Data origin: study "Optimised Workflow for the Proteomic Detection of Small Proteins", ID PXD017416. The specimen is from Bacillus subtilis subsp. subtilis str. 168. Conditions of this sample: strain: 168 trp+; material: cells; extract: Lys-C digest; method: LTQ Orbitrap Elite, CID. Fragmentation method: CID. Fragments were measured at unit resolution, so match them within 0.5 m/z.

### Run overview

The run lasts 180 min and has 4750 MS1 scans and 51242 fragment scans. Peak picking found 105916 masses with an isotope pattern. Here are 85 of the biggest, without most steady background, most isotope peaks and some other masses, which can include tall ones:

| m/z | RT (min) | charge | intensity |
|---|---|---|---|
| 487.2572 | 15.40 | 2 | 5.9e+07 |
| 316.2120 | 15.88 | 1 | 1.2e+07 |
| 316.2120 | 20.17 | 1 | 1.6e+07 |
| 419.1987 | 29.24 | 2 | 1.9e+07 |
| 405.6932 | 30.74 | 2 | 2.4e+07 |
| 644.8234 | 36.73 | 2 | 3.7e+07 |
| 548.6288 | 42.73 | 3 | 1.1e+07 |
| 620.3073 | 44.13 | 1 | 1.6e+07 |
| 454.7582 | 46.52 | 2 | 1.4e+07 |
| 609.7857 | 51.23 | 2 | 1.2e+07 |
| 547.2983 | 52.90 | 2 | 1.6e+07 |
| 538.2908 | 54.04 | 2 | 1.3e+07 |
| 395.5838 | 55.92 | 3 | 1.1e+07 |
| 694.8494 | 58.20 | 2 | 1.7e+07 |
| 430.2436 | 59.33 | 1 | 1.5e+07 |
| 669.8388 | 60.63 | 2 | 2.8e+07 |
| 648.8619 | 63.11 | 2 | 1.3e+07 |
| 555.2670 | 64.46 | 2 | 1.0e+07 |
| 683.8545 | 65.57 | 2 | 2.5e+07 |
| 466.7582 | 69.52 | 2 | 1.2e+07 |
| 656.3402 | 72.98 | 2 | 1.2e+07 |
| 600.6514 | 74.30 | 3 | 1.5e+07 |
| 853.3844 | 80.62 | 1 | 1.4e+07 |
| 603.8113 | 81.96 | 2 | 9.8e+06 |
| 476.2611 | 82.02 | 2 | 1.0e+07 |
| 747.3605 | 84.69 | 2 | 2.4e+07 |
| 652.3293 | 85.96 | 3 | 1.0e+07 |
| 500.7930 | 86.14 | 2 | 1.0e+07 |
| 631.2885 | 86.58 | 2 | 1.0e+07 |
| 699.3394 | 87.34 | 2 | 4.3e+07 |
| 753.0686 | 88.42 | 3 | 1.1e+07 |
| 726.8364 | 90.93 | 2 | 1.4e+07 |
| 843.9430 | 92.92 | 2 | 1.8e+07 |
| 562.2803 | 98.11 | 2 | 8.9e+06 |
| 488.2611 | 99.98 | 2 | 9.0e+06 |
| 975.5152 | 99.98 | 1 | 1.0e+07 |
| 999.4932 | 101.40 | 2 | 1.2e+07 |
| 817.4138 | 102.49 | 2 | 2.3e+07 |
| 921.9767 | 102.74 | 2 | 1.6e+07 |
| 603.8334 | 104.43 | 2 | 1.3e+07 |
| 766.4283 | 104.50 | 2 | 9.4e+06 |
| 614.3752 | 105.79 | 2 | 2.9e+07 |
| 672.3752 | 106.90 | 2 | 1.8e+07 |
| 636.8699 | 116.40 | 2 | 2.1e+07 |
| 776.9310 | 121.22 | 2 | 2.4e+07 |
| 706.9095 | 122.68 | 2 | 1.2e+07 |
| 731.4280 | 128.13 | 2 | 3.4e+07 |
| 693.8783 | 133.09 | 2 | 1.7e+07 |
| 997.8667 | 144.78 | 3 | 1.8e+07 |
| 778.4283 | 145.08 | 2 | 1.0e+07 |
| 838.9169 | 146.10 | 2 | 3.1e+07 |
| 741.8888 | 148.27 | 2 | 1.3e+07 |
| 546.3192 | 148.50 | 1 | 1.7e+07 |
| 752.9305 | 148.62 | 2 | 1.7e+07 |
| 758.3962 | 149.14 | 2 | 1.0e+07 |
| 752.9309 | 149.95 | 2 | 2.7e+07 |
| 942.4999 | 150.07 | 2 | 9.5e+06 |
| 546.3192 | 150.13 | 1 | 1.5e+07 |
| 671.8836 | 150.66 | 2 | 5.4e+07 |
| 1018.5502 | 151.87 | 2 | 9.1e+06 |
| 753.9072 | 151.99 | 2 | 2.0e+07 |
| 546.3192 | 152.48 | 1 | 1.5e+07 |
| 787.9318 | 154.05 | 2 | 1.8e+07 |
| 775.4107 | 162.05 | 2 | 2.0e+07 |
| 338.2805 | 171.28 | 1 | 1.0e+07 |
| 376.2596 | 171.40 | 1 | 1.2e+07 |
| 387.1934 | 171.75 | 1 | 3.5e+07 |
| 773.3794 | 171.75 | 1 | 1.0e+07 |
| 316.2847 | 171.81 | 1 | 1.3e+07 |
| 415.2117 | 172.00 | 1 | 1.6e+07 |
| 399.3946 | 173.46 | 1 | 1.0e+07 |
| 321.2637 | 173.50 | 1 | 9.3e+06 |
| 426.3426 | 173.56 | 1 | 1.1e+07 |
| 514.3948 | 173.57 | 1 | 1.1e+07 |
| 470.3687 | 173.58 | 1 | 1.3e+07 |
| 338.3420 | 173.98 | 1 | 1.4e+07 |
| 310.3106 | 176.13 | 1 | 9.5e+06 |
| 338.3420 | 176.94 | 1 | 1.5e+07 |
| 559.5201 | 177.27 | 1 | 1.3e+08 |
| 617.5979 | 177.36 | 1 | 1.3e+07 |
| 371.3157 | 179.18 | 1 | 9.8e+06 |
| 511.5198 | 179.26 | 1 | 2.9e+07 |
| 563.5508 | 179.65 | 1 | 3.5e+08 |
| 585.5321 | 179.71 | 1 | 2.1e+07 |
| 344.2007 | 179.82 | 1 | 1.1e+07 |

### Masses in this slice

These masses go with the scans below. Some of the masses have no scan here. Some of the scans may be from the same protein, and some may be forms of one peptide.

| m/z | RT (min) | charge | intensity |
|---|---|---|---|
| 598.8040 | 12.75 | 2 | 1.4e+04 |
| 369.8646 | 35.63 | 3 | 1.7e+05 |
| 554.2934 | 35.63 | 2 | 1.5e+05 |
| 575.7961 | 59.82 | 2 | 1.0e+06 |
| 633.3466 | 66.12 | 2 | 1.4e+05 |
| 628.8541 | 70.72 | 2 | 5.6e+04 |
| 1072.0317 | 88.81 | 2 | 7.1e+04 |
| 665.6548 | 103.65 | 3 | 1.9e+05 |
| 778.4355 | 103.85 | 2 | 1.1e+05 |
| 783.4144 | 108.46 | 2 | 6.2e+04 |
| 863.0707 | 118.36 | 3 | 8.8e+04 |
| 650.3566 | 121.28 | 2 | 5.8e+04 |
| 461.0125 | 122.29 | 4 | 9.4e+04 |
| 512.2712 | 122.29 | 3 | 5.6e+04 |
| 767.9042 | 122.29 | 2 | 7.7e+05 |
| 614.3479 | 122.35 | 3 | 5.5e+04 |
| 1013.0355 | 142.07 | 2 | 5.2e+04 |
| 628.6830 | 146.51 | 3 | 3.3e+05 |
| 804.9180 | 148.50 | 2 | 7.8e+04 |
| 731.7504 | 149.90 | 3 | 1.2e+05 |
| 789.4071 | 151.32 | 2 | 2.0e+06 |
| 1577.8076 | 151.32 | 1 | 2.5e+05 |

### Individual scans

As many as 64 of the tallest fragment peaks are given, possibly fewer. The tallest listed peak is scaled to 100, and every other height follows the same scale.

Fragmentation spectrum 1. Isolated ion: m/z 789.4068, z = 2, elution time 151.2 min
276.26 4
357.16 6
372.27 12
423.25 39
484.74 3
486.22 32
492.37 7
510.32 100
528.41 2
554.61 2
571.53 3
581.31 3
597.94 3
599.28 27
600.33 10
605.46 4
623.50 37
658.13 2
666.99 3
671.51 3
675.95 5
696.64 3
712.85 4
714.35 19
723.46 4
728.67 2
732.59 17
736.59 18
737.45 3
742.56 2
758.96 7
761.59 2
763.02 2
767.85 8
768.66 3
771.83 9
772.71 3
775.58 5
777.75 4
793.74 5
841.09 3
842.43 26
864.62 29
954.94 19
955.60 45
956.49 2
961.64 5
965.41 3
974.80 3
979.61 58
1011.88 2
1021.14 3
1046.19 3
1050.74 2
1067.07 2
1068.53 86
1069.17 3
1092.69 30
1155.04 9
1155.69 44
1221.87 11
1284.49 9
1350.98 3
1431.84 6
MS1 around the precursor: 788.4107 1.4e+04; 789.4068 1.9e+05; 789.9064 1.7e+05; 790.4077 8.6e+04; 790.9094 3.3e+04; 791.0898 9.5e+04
Labelled peaks:
y_4	510.32
b_10	1068.53
y_9	979.61
b_9	955.60
b_11	1155.69
y_3	423.25
y_5	623.50
b_4	486.22
y_10	1092.69
y_8	864.62
b_5	599.28
b_8	842.43
b_6	714.35
y_6	736.59
y_13^2+	732.59
y_11	1221.87
b_5 13C	600.33
y_4-H2O	492.37
b_3	357.16
b_13	1431.84
y_7-H2O	775.58
y_12^2+	675.95
y_9-H2O	961.64
y_5-H2O	605.46
y_2	276.26
b_5-H2O	581.31
y_6 13C	737.45
a_5	571.53
b_10-H2O	1050.74
b_9 13C	956.49
Top candidate: [+43.0058]-ALEEIDAGLLSFEK
Est. probability: 90%

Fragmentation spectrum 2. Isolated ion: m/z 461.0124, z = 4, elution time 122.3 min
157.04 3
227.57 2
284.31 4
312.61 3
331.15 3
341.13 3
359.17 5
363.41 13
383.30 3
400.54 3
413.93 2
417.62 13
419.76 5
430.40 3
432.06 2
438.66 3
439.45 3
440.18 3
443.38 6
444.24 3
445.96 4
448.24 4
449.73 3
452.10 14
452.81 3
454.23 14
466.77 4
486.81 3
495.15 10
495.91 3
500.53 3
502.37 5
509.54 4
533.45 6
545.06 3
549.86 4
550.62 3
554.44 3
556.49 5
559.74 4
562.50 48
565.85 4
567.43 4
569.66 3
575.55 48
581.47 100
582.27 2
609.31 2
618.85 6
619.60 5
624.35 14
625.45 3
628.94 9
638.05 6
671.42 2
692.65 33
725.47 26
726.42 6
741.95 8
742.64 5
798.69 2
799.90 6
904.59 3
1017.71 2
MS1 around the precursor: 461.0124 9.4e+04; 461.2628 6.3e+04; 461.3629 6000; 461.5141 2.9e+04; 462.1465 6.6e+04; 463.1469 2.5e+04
Labelled peaks:
y_16^3+	581.47
y_16-H2O^3+	575.55
y_15^3+	562.50
y_12^2+	692.65
y_7	725.47
y_6	624.35
y_4	454.23
y_7^2+	363.41
y_13^3+	495.15
b_12-H2O^2+	628.94
y_13^2+	741.95
y_11^2+	618.85
b_12^2+	638.05
y_7 13C	726.42
b_4	359.17
b_9^2+	502.37
y_8^2+	419.76
b_8^2+	445.96
y_5	567.43
y_3	383.30
y_10^2+	554.44
b_5-H2O	440.18
b_4-H2O	341.13
b_2	157.04
y_6 13C	625.45
b_11^2+	609.31
Top candidate: VGSDVFERLITGIAHVK
Est. probability: 99%

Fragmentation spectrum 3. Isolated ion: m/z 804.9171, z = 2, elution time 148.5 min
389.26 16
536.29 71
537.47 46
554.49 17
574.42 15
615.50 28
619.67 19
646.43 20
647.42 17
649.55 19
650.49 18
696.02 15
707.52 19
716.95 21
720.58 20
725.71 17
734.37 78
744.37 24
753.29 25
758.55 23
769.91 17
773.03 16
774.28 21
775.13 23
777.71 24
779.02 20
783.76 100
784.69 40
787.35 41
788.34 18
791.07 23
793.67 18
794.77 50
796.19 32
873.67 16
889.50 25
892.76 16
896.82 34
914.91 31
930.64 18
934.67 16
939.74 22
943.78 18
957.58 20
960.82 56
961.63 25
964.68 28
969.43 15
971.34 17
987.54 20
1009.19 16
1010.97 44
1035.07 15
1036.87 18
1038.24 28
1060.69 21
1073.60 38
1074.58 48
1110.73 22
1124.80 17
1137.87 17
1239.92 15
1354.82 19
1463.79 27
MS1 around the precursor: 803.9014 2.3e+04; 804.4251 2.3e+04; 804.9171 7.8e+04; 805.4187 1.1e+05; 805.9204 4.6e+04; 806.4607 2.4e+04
Labelled peaks:
y_12^2+	734.37
y_4	536.29
b_9	1073.60
p-H2O^2+	796.19
b_7	889.50
y_9	1110.73
b_5	646.43
y_6	720.58
y_5	649.55
y_3	389.26
Top candidate: [+43.0058]-VIDQFNEAIFLEK
Est. probability: 85%

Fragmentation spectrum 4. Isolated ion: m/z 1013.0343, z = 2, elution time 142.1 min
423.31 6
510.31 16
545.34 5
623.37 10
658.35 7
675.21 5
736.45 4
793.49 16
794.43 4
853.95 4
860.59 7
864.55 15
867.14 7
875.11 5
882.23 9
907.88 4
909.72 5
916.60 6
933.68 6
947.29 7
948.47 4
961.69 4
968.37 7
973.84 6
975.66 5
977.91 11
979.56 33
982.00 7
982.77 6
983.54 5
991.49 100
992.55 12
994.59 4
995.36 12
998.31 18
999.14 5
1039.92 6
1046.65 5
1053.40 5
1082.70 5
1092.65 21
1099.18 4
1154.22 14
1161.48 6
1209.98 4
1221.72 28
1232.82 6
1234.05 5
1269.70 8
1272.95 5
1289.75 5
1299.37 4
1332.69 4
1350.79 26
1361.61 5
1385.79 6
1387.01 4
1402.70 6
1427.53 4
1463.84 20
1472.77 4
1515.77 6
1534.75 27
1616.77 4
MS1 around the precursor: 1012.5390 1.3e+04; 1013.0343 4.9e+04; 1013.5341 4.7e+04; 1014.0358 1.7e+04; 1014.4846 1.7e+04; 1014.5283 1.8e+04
Relative to scan 1, the neutral mass is about 447.26 Da heavier. Recurring here: scan 1's y_3, y_4, y_5, y_6, y_8, y_9, y_10 and y_11. Shifted by that mass: scan 1's b_5 to 1046.65 (b_9 here), b_6 to 1161.48 (b_10 here), b_8 to 1289.75 (b_12 here), b_9 to 1402.70 (b_13 here), b_10 to 1515.77 (b_14 here).
Labelled peaks:
y_9	979.56
y_11	1221.72
y_14	1534.75
y_12	1350.79
y_10	1092.65
y_13	1463.84
y_4	510.31
y_7	793.49
y_8	864.55
y_5	623.37
b_6-NH3	658.35
y_16^2+	860.59
y_3	423.31
b_10	1161.48
b_13	1402.70
b_13-NH3	1385.79
b_14	1515.77
b_8-NH3	916.60
b_12	1289.75
b_5-NH3	545.34
b_9	1046.65
y_12-H2O	1332.69
y_6	736.45
y_7 13C	794.43
Top candidate: [+43.0058]-YVGKALEEIDAGLLSFEK
Est. probability: 75%
Not ruled out: YVGK[+43.0058]ALEEIDAGLLSFEK (prob. 15%)

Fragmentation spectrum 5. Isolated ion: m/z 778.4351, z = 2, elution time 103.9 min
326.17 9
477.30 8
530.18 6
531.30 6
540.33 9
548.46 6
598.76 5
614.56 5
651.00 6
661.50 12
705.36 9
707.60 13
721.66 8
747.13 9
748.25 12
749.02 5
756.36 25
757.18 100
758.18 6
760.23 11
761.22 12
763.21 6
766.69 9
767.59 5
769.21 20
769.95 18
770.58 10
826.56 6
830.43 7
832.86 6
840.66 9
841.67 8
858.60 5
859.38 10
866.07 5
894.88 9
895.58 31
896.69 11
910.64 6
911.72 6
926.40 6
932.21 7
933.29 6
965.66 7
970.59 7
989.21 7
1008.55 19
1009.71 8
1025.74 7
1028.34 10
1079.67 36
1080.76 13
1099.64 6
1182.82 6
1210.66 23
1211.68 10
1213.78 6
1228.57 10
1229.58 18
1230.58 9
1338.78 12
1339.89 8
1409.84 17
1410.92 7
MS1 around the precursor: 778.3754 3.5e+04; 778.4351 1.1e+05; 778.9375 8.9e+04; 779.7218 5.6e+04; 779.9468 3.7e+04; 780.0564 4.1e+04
Labelled peaks:
b_10	1079.67
b_8	895.58
b_11	1210.66
b_9	1008.55
b_13	1409.84
b_10 13C	1080.76
y_13^2+	707.60
b_12	1338.78
y_6	661.50
b_8 13C	896.69
b_11 13C	1211.68
b_10^2+	540.33
b_9 13C	1009.71
y_4	477.30
b_12 13C	1339.89
b_13 13C	1410.92
y_11	1213.78
y_5	548.46
y_5-NH3	531.30
y_10-NH3	1099.64
a_11	1182.82
y_12^2+	651.00
Top candidate: [+43.0058]-VISPRAVEIAMQAK
Est. probability: 85%

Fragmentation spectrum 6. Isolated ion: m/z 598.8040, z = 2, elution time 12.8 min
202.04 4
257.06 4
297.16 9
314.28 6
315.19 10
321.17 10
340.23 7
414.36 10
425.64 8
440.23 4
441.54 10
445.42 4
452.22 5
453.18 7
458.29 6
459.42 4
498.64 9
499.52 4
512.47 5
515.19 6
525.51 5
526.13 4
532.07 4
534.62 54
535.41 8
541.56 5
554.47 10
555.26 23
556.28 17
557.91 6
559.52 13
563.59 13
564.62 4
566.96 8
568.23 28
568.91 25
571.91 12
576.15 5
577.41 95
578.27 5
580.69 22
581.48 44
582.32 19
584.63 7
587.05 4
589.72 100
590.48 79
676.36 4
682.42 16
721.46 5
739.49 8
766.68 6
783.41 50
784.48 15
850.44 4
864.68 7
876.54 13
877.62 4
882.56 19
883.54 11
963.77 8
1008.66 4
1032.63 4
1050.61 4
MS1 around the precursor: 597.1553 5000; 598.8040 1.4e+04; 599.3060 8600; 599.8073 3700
Labelled peaks:
p-H2O^2+	589.72
y_5-H2O	577.41
y_7	783.41
y_8	882.56
y_6	682.42
y_7 13C	784.48
b_8	876.54
y_8 13C	883.54
b_3	315.19
b_4	414.36
y_3	321.17
b_3-H2O	297.16
y_9^2+	498.64
b_7	739.49
y_4	458.29
b_7-H2O	721.46
b_10-H2O	1032.63
b_10	1050.61
b_8 13C	877.62
b_2	202.04
y_4-H2O	440.23
Top candidate: [+43.0058]-GTLVTSHHSSK
Est. probability: 75%

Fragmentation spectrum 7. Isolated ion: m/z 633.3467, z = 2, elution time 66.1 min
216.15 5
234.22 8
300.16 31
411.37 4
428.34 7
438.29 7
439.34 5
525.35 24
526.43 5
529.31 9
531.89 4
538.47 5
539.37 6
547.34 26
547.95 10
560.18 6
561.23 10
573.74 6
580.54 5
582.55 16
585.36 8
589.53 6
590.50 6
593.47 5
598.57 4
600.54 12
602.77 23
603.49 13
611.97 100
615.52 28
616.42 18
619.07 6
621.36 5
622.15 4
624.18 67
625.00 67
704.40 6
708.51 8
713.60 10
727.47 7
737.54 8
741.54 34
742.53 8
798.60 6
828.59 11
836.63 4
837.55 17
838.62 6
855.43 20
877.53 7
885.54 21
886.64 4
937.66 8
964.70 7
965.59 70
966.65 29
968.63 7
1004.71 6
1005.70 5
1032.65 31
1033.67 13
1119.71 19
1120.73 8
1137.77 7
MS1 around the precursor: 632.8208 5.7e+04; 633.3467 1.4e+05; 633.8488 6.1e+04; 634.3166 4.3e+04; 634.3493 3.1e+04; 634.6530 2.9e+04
Labelled peaks:
p-H2O^2+	624.18
b_6	741.54
b_9	1032.65
y_10^2+	547.34
y_5	525.35
b_8	885.54
b_10	1119.71
b_9 13C	1033.67
b_7	828.59
b_4	529.31
y_9	937.66
b_10 13C	1120.73
y_2	234.22
y_7	737.54
b_6 13C	742.53
y_4	438.29
a_9	1004.71
y_6-NH3	621.36
y_2-H2O	216.15
y_5 13C	526.43
y_8	836.63
b_8 13C	886.64
Top candidate: [+43.0058]-ERTVVISGFSK
Est. probability: 75%

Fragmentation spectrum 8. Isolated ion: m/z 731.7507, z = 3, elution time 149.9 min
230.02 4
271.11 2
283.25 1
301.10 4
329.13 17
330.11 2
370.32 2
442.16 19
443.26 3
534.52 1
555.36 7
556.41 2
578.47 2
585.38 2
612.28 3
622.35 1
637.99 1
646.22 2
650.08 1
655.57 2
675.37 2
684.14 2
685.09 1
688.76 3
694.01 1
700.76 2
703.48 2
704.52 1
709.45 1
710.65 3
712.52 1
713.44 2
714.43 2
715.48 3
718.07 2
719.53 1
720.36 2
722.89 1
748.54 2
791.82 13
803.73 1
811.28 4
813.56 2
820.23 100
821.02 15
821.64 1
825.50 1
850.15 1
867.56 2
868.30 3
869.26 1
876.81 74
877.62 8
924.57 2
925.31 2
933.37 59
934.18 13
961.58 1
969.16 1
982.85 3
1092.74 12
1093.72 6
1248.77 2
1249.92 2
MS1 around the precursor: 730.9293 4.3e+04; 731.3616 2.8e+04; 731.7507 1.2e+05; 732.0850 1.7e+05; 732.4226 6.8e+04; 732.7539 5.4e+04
Labelled peaks:
y_15^2+	820.23
y_16^2+	876.81
y_17^2+	933.37
b_4	442.16
b_3	329.13
y_14^2+	791.82
b_5	555.36
b_2	230.02
a_3	301.10
b_6	612.28
b_4 13C	443.26
y_12^2+	684.14
b_5 13C	556.41
y_6^2+	370.32
Top candidate: [+43.0058]-DAVLIGSQIVSSLQHIVSRK
Est. probability: 40%

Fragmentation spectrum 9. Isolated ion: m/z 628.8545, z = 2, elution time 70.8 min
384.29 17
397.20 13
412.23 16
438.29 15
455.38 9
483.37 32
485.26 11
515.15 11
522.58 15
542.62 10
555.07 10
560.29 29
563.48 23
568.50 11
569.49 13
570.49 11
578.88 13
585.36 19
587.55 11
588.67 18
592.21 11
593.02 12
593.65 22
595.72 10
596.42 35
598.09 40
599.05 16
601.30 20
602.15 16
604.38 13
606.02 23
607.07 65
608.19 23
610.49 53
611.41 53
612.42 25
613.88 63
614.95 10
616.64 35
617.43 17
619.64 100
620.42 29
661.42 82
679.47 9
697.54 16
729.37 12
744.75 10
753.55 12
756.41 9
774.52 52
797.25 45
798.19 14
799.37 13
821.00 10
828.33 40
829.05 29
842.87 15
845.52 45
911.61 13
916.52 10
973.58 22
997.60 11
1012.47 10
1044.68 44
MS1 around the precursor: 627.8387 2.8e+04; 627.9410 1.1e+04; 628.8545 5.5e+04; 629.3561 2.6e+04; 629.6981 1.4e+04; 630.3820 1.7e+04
Labelled peaks:
p-H2O^2+	619.64
y_5	661.42
y_6	774.52
y_7	845.52
y_10	1044.68
b_7	596.42
b_6	483.37
y_4	560.29
y_9	973.58
a_5	384.29
b_5	412.23
b_8	697.54
y_3	397.20
b_10	997.60
y_8	916.52
b_8-H2O	679.47
Top candidate: VLAGAAITYHQL
Est. probability: 99%

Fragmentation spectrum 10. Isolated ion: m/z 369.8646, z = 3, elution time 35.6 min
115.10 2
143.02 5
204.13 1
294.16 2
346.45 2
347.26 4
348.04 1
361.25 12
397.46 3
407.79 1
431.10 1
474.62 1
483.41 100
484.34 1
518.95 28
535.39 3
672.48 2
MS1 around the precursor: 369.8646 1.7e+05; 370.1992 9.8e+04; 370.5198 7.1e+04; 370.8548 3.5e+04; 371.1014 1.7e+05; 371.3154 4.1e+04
Labelled peaks:
y_8^2+	483.41
y_9^2+	518.95
b_2	143.02
y_6^2+	397.46
a_2	115.10
y_2	294.16
Top candidate: AAGDTLREFK
Est. probability: 99%

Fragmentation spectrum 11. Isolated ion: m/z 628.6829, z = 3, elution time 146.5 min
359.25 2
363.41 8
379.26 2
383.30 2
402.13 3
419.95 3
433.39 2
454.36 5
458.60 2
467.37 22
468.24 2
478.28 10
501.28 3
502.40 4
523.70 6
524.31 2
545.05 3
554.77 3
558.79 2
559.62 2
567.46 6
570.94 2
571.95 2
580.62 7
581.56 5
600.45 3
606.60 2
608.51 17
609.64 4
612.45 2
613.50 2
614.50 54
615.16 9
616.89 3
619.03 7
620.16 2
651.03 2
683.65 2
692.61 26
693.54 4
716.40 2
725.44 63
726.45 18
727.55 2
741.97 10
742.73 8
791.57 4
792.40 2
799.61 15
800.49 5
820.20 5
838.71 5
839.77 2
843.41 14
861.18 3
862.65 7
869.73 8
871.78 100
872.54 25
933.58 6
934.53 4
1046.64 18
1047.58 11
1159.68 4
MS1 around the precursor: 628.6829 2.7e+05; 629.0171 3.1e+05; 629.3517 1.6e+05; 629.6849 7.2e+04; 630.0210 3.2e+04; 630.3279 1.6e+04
Compared with scan 2, the neutral mass is about 43.01 Da heavier. The peaks in common include scan 2's y_4, y_5, y_7, y_7^2+, y_8^2+, y_11^2+, y_12^2+ and y_13^2+.
Labelled peaks:
y_16^2+	871.78
y_7	725.44
y_12^2+	692.61
b_8^2+ or y_9-H2O^2+	467.37
b_9	1046.64
y_7 13C	726.45
y_14^2+	799.61
y_15^2+	843.41
b_9 13C	1047.58
y_13^2+	741.97
b_16^2+	869.73
y_7^2+	363.41
y_11^2+	619.03
y_5	567.46
b_8	933.58
y_8	838.71
b_15^2+	820.20
y_4	454.36
b_8 13C	934.53
b_10	1159.68
y_8^2+	419.95
b_5	501.28
y_3	383.30
y_8 13C	839.77
Top candidate: [+43.0058]-VGSDVFERLITGIAHVK
Est. probability: 85%

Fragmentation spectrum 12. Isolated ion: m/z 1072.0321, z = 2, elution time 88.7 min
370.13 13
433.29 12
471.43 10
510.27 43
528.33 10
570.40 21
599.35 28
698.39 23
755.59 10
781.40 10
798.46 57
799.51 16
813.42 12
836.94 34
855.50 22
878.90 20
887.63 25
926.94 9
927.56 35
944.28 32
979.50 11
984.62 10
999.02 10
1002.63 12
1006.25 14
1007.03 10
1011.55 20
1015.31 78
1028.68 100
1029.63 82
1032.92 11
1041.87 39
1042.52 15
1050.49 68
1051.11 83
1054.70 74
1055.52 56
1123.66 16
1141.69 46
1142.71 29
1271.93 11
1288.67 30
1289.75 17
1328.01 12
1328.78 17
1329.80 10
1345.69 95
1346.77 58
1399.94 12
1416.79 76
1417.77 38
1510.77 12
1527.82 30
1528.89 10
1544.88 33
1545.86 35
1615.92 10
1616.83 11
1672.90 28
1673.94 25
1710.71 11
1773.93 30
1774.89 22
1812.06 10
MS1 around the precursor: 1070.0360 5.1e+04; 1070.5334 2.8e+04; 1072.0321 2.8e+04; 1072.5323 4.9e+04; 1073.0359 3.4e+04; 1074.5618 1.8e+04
Labelled peaks:
y_9	1028.68
y_12	1345.69
y_9 13C	1029.63
y_20^2+	1015.31
y_13	1416.79
y_12 13C	1346.77
b_9	798.46
y_10	1141.69
b_6-H2O	510.27
y_13 13C	1417.77
y_8	927.56
y_16^2+	836.94
y_14	1544.88
y_18^2+	944.28
y_14-NH3	1527.82
y_17	1773.93
y_11	1288.67
y_10 13C	1142.71
y_16	1672.90
b_7	599.35
y_16 13C	1673.94
y_17^2+	887.63
y_6	698.39
y_17 13C	1774.89
b_10	855.50
y_5	570.40
y_9-NH3	1011.55
y_12-NH3	1328.78
y_11 13C	1289.75
y_10-H2O	1123.66
b_9 13C	799.51
y_20-H2O^2+	1006.25
y_7	813.42
b_11	1002.63
y_4	433.29
y_15 13C	1616.83
y_19^2+	979.50
b_6	528.33
y_15	1615.92
b_9-NH3	781.40
b_18	1812.06
y_12-NH3 13C	1329.80
b_5	471.43
b_11-H2O	984.62
b_20^2+	999.02
y_14-NH3 13C	1528.89
Top candidate: [+43.0058]-AAALTGAQAGFLTNDQHTNAK
Est. probability: 85%

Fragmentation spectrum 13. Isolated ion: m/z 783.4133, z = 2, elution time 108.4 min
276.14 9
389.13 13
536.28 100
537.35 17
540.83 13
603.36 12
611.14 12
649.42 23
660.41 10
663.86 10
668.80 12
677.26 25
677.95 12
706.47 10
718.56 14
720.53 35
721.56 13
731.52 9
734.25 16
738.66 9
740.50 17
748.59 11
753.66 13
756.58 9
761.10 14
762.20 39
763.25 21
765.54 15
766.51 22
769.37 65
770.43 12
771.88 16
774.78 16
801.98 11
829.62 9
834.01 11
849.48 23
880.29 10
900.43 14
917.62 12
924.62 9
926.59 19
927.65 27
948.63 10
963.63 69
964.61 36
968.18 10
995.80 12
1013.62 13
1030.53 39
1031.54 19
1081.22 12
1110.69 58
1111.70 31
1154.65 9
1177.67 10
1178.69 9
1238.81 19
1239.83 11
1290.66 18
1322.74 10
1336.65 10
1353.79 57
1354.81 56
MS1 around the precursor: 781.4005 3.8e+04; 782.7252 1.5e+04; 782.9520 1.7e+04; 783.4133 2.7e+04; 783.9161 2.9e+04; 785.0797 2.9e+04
Compared with scan 3, this peptide measures about 43.01 Da lighter. The peaks in common include scan 3's y_3, y_4, y_5, y_6 and y_9. Moved by the same mass: scan 3's b_5 to 603.36, b_9 to 1030.53.
Labelled peaks:
y_4	536.28
y_8	963.63
y_9	1110.69
y_11	1353.79
y_11 13C	1354.81
b_9	1030.53
y_8 13C	964.61
y_6	720.53
y_9 13C	1111.70
y_5	649.42
y_7	849.48
b_9 13C	1031.54
y_10	1238.81
b_11	1290.66
y_4 13C	537.35
p-H2O^2+	774.78
b_8-NH3	900.43
y_3	389.13
y_6 13C	721.56
b_9-NH3	1013.62
b_5	603.36
b_8	917.62
y_10 13C	1239.83
y_11-NH3	1336.65
b_10	1177.67
y_2	276.14
b_10 13C	1178.69
Top candidate: VIDQFNEAIFLEK
Est. probability: 99%

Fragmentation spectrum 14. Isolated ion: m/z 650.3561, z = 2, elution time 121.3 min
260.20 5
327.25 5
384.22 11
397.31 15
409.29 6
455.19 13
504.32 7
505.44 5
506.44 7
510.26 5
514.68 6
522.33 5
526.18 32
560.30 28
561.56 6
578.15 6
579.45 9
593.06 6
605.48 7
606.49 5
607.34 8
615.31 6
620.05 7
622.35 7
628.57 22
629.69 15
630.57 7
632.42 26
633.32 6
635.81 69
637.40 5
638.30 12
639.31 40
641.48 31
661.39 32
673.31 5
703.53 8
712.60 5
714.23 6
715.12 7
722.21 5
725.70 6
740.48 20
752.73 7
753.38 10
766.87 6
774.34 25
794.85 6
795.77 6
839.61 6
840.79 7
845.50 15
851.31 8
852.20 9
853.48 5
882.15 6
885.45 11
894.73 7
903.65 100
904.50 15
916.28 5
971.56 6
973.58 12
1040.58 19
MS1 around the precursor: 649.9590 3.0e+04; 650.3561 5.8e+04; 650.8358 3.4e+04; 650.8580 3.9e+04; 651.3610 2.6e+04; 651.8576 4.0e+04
Against scan 9, the neutral mass is about 43.00 Da heavier. The peaks in common include scan 9's y_3, y_4, y_5, y_6, y_7 and y_9. Moved by the same mass: scan 9's b_5 to 455.19, b_6 to 526.18, b_7 to 639.31, b_8 to 740.48, b_10 to 1040.58.
Labelled peaks:
b_9	903.65
b_7	639.31
b_6	526.18
y_5	661.39
p-H2O^2+	641.48
y_4	560.30
y_6	774.34
b_8	740.48
b_10	1040.58
y_7	845.50
y_3	397.31
b_9 13C	904.50
b_5	455.19
y_9	973.58
b_4	384.22
b_9-H2O	885.45
y_11^2+	579.45
y_2	260.20
b_3	327.25
Top candidate: [+43.0058]-VLAGAAITYHQL
Est. probability: 90%

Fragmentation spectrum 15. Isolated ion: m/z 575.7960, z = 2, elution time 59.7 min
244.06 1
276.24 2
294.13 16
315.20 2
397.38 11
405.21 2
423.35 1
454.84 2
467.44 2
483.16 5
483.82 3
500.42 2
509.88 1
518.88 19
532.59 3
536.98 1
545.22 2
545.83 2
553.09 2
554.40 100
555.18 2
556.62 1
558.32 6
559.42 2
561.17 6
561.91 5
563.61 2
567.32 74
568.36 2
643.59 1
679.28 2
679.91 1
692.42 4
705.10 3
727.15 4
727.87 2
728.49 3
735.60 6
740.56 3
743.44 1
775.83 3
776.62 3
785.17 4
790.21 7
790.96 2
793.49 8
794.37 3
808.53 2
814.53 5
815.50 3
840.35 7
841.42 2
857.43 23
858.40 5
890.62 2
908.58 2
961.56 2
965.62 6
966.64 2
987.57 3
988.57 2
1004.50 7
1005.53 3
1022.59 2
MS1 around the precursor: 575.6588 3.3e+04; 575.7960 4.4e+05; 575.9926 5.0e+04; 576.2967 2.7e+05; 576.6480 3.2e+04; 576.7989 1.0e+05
Compared with scan 10, the neutral mass is about 43.01 Da heavier. The peaks in common include scan 10's y_2, y_6^2+ and y_9^2+.
Labelled peaks:
b_6-H2O	554.40
b_8	857.43
y_9^2+	518.88
y_2	294.13
y_6^2+	397.38
y_6	793.49
b_8-NH3	840.35
b_9	1004.50
y_8	965.62
b_8 13C	858.40
y_5	692.42
b_9 13C	1005.53
b_9-NH3	987.57
y_6 13C	794.37
b_7	728.49
y_7^2+	454.84
y_7	908.58
b_8-NH3 13C	841.42
b_9-NH3 13C	988.57
y_8 13C	966.64
Top candidate: [+43.0058]-AAGDTLREFK
Est. probability: 90%

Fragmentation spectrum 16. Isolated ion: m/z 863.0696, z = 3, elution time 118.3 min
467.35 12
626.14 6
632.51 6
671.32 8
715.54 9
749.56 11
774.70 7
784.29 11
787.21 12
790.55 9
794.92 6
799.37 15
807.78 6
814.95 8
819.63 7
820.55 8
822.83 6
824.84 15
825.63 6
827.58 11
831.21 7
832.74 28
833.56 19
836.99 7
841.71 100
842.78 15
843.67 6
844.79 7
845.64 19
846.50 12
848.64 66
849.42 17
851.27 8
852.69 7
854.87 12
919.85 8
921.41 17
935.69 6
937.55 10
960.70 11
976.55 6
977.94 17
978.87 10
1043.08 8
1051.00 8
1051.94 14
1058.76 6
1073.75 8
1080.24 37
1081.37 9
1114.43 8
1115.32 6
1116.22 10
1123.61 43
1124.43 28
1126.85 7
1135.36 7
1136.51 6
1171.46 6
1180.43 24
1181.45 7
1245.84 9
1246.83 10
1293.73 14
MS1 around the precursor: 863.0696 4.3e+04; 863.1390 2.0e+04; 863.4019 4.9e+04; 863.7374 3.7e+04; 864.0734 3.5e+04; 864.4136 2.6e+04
Labelled peaks: no assignments
Top candidate: unknown

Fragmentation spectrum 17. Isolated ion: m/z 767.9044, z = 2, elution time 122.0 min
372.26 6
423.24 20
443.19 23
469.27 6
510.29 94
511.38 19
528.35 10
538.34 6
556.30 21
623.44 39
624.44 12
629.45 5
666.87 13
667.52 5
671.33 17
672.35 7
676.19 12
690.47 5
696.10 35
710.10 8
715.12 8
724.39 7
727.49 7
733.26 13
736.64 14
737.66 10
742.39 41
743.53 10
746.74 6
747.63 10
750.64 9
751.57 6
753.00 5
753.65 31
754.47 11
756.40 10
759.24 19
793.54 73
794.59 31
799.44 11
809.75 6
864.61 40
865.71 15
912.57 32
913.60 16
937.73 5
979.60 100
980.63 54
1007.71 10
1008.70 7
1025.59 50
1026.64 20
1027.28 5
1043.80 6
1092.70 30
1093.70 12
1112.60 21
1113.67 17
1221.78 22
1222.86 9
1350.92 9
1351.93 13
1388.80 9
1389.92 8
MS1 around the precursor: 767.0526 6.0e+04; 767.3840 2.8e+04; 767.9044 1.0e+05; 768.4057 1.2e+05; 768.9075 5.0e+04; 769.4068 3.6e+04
Compared with scan 1, this peptide measures about 43.00 Da lighter. Shared peaks include that scan's y_4, y_5, y_6, y_8, y_9, y_10, y_11 and y_12^2+. Shifted by that mass: that scan's b_4 to 443.19, b_5 to 556.30, b_6 to 671.33, b_8 to 799.44, b_9 to 912.57.
Labelled peaks:
y_9	979.60
y_4	510.29
y_7	793.54
y_9 13C	980.63
b_10	1025.59
b_7	742.39
y_8	864.61
y_5	623.44
b_9	912.57
y_7 13C	794.59
y_10	1092.70
b_4	443.19
y_11	1221.78
b_11	1112.60
b_5	556.30
y_3	423.24
b_10 13C	1026.64
y_4 13C	511.38
p-H2O^2+	759.24
b_6	671.33
b_11 13C	1113.67
b_9 13C	913.60
y_8 13C	865.71
y_6	736.64
y_12^2+	676.19
y_10 13C	1093.70
y_5 13C	624.44
b_8	799.44
b_10-H2O	1007.71
a_5	528.35
b_7 13C	743.53
b_13	1388.80
y_11 13C	1222.86
y_12	1350.92
b_13 13C	1389.92
b_6 13C	672.35
b_7-H2O	724.39
b_10-H2O 13C	1008.70
b_5-H2O	538.34
Top candidate: ALEEIDAGLLSFEK
Est. probability: 99%

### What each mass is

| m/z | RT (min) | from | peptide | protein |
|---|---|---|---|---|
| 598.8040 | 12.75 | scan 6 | [+43.0058]-GTLVTSHHSSK (uncertain) | dapG, if the peptide is right |
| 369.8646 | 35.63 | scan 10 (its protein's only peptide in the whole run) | AAGDTLREFK | tatAy (rests on one peptide) |
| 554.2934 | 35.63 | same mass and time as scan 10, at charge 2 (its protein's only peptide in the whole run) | AAGDTLREFK | tatAy (rests on one peptide) |
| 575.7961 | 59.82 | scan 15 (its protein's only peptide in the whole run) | [+43.0058]-AAGDTLREFK | tatAy (rests on one peptide) |
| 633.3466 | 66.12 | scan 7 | [+43.0058]-ERTVVISGFSK (uncertain) | yugH, if the peptide is right |
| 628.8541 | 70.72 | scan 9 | VLAGAAITYHQL | yhaA |
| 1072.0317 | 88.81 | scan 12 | [+43.0058]-AAALTGAQAGFLTNDQHTNAK | dapG |
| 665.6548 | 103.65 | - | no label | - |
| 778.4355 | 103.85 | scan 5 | [+43.0058]-VISPRAVEIAMQAK | dapG |
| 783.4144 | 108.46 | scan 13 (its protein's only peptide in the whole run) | VIDQFNEAIFLEK | yfmQ (rests on one peptide) |
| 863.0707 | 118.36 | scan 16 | no label | - |
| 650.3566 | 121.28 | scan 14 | [+43.0058]-VLAGAAITYHQL | yhaA |
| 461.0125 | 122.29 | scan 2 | VGSDVFERLITGIAHVK | dapG |
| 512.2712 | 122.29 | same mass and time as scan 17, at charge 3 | ALEEIDAGLLSFEK | rpoZ |
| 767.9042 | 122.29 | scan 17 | ALEEIDAGLLSFEK | rpoZ |
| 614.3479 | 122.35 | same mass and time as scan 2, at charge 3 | VGSDVFERLITGIAHVK | dapG |
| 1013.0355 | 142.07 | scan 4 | [+43.0058]-YVGKALEEIDAGLLSFEK (site uncertain) | rpoZ |
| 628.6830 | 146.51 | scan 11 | [+43.0058]-VGSDVFERLITGIAHVK | dapG |
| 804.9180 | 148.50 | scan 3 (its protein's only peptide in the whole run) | [+43.0058]-VIDQFNEAIFLEK | yfmQ (rests on one peptide) |
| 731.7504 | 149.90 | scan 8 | [+43.0058]-DAVLIGSQIVSSLQHIVSRK (only a guess) | yhaA, if the peptide is right |
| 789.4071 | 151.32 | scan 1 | [+43.0058]-ALEEIDAGLLSFEK | rpoZ |
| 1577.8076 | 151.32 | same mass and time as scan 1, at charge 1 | [+43.0058]-ALEEIDAGLLSFEK | rpoZ |

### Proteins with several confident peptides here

- Scans 1, 4 and 17: 2 peptides of DNA-directed RNA polymerase subunit omega (rpoZ, O35011). These scans cover residues 46-63 of its 67 residues.
- Scans 2, 5, 11 and 12: 3 peptides of Aspartokinase 1 (dapG, Q04795). These scans cover residues 97-117, 215-228 and 253-269 of its 404 residues. Scan 6 may belong here too.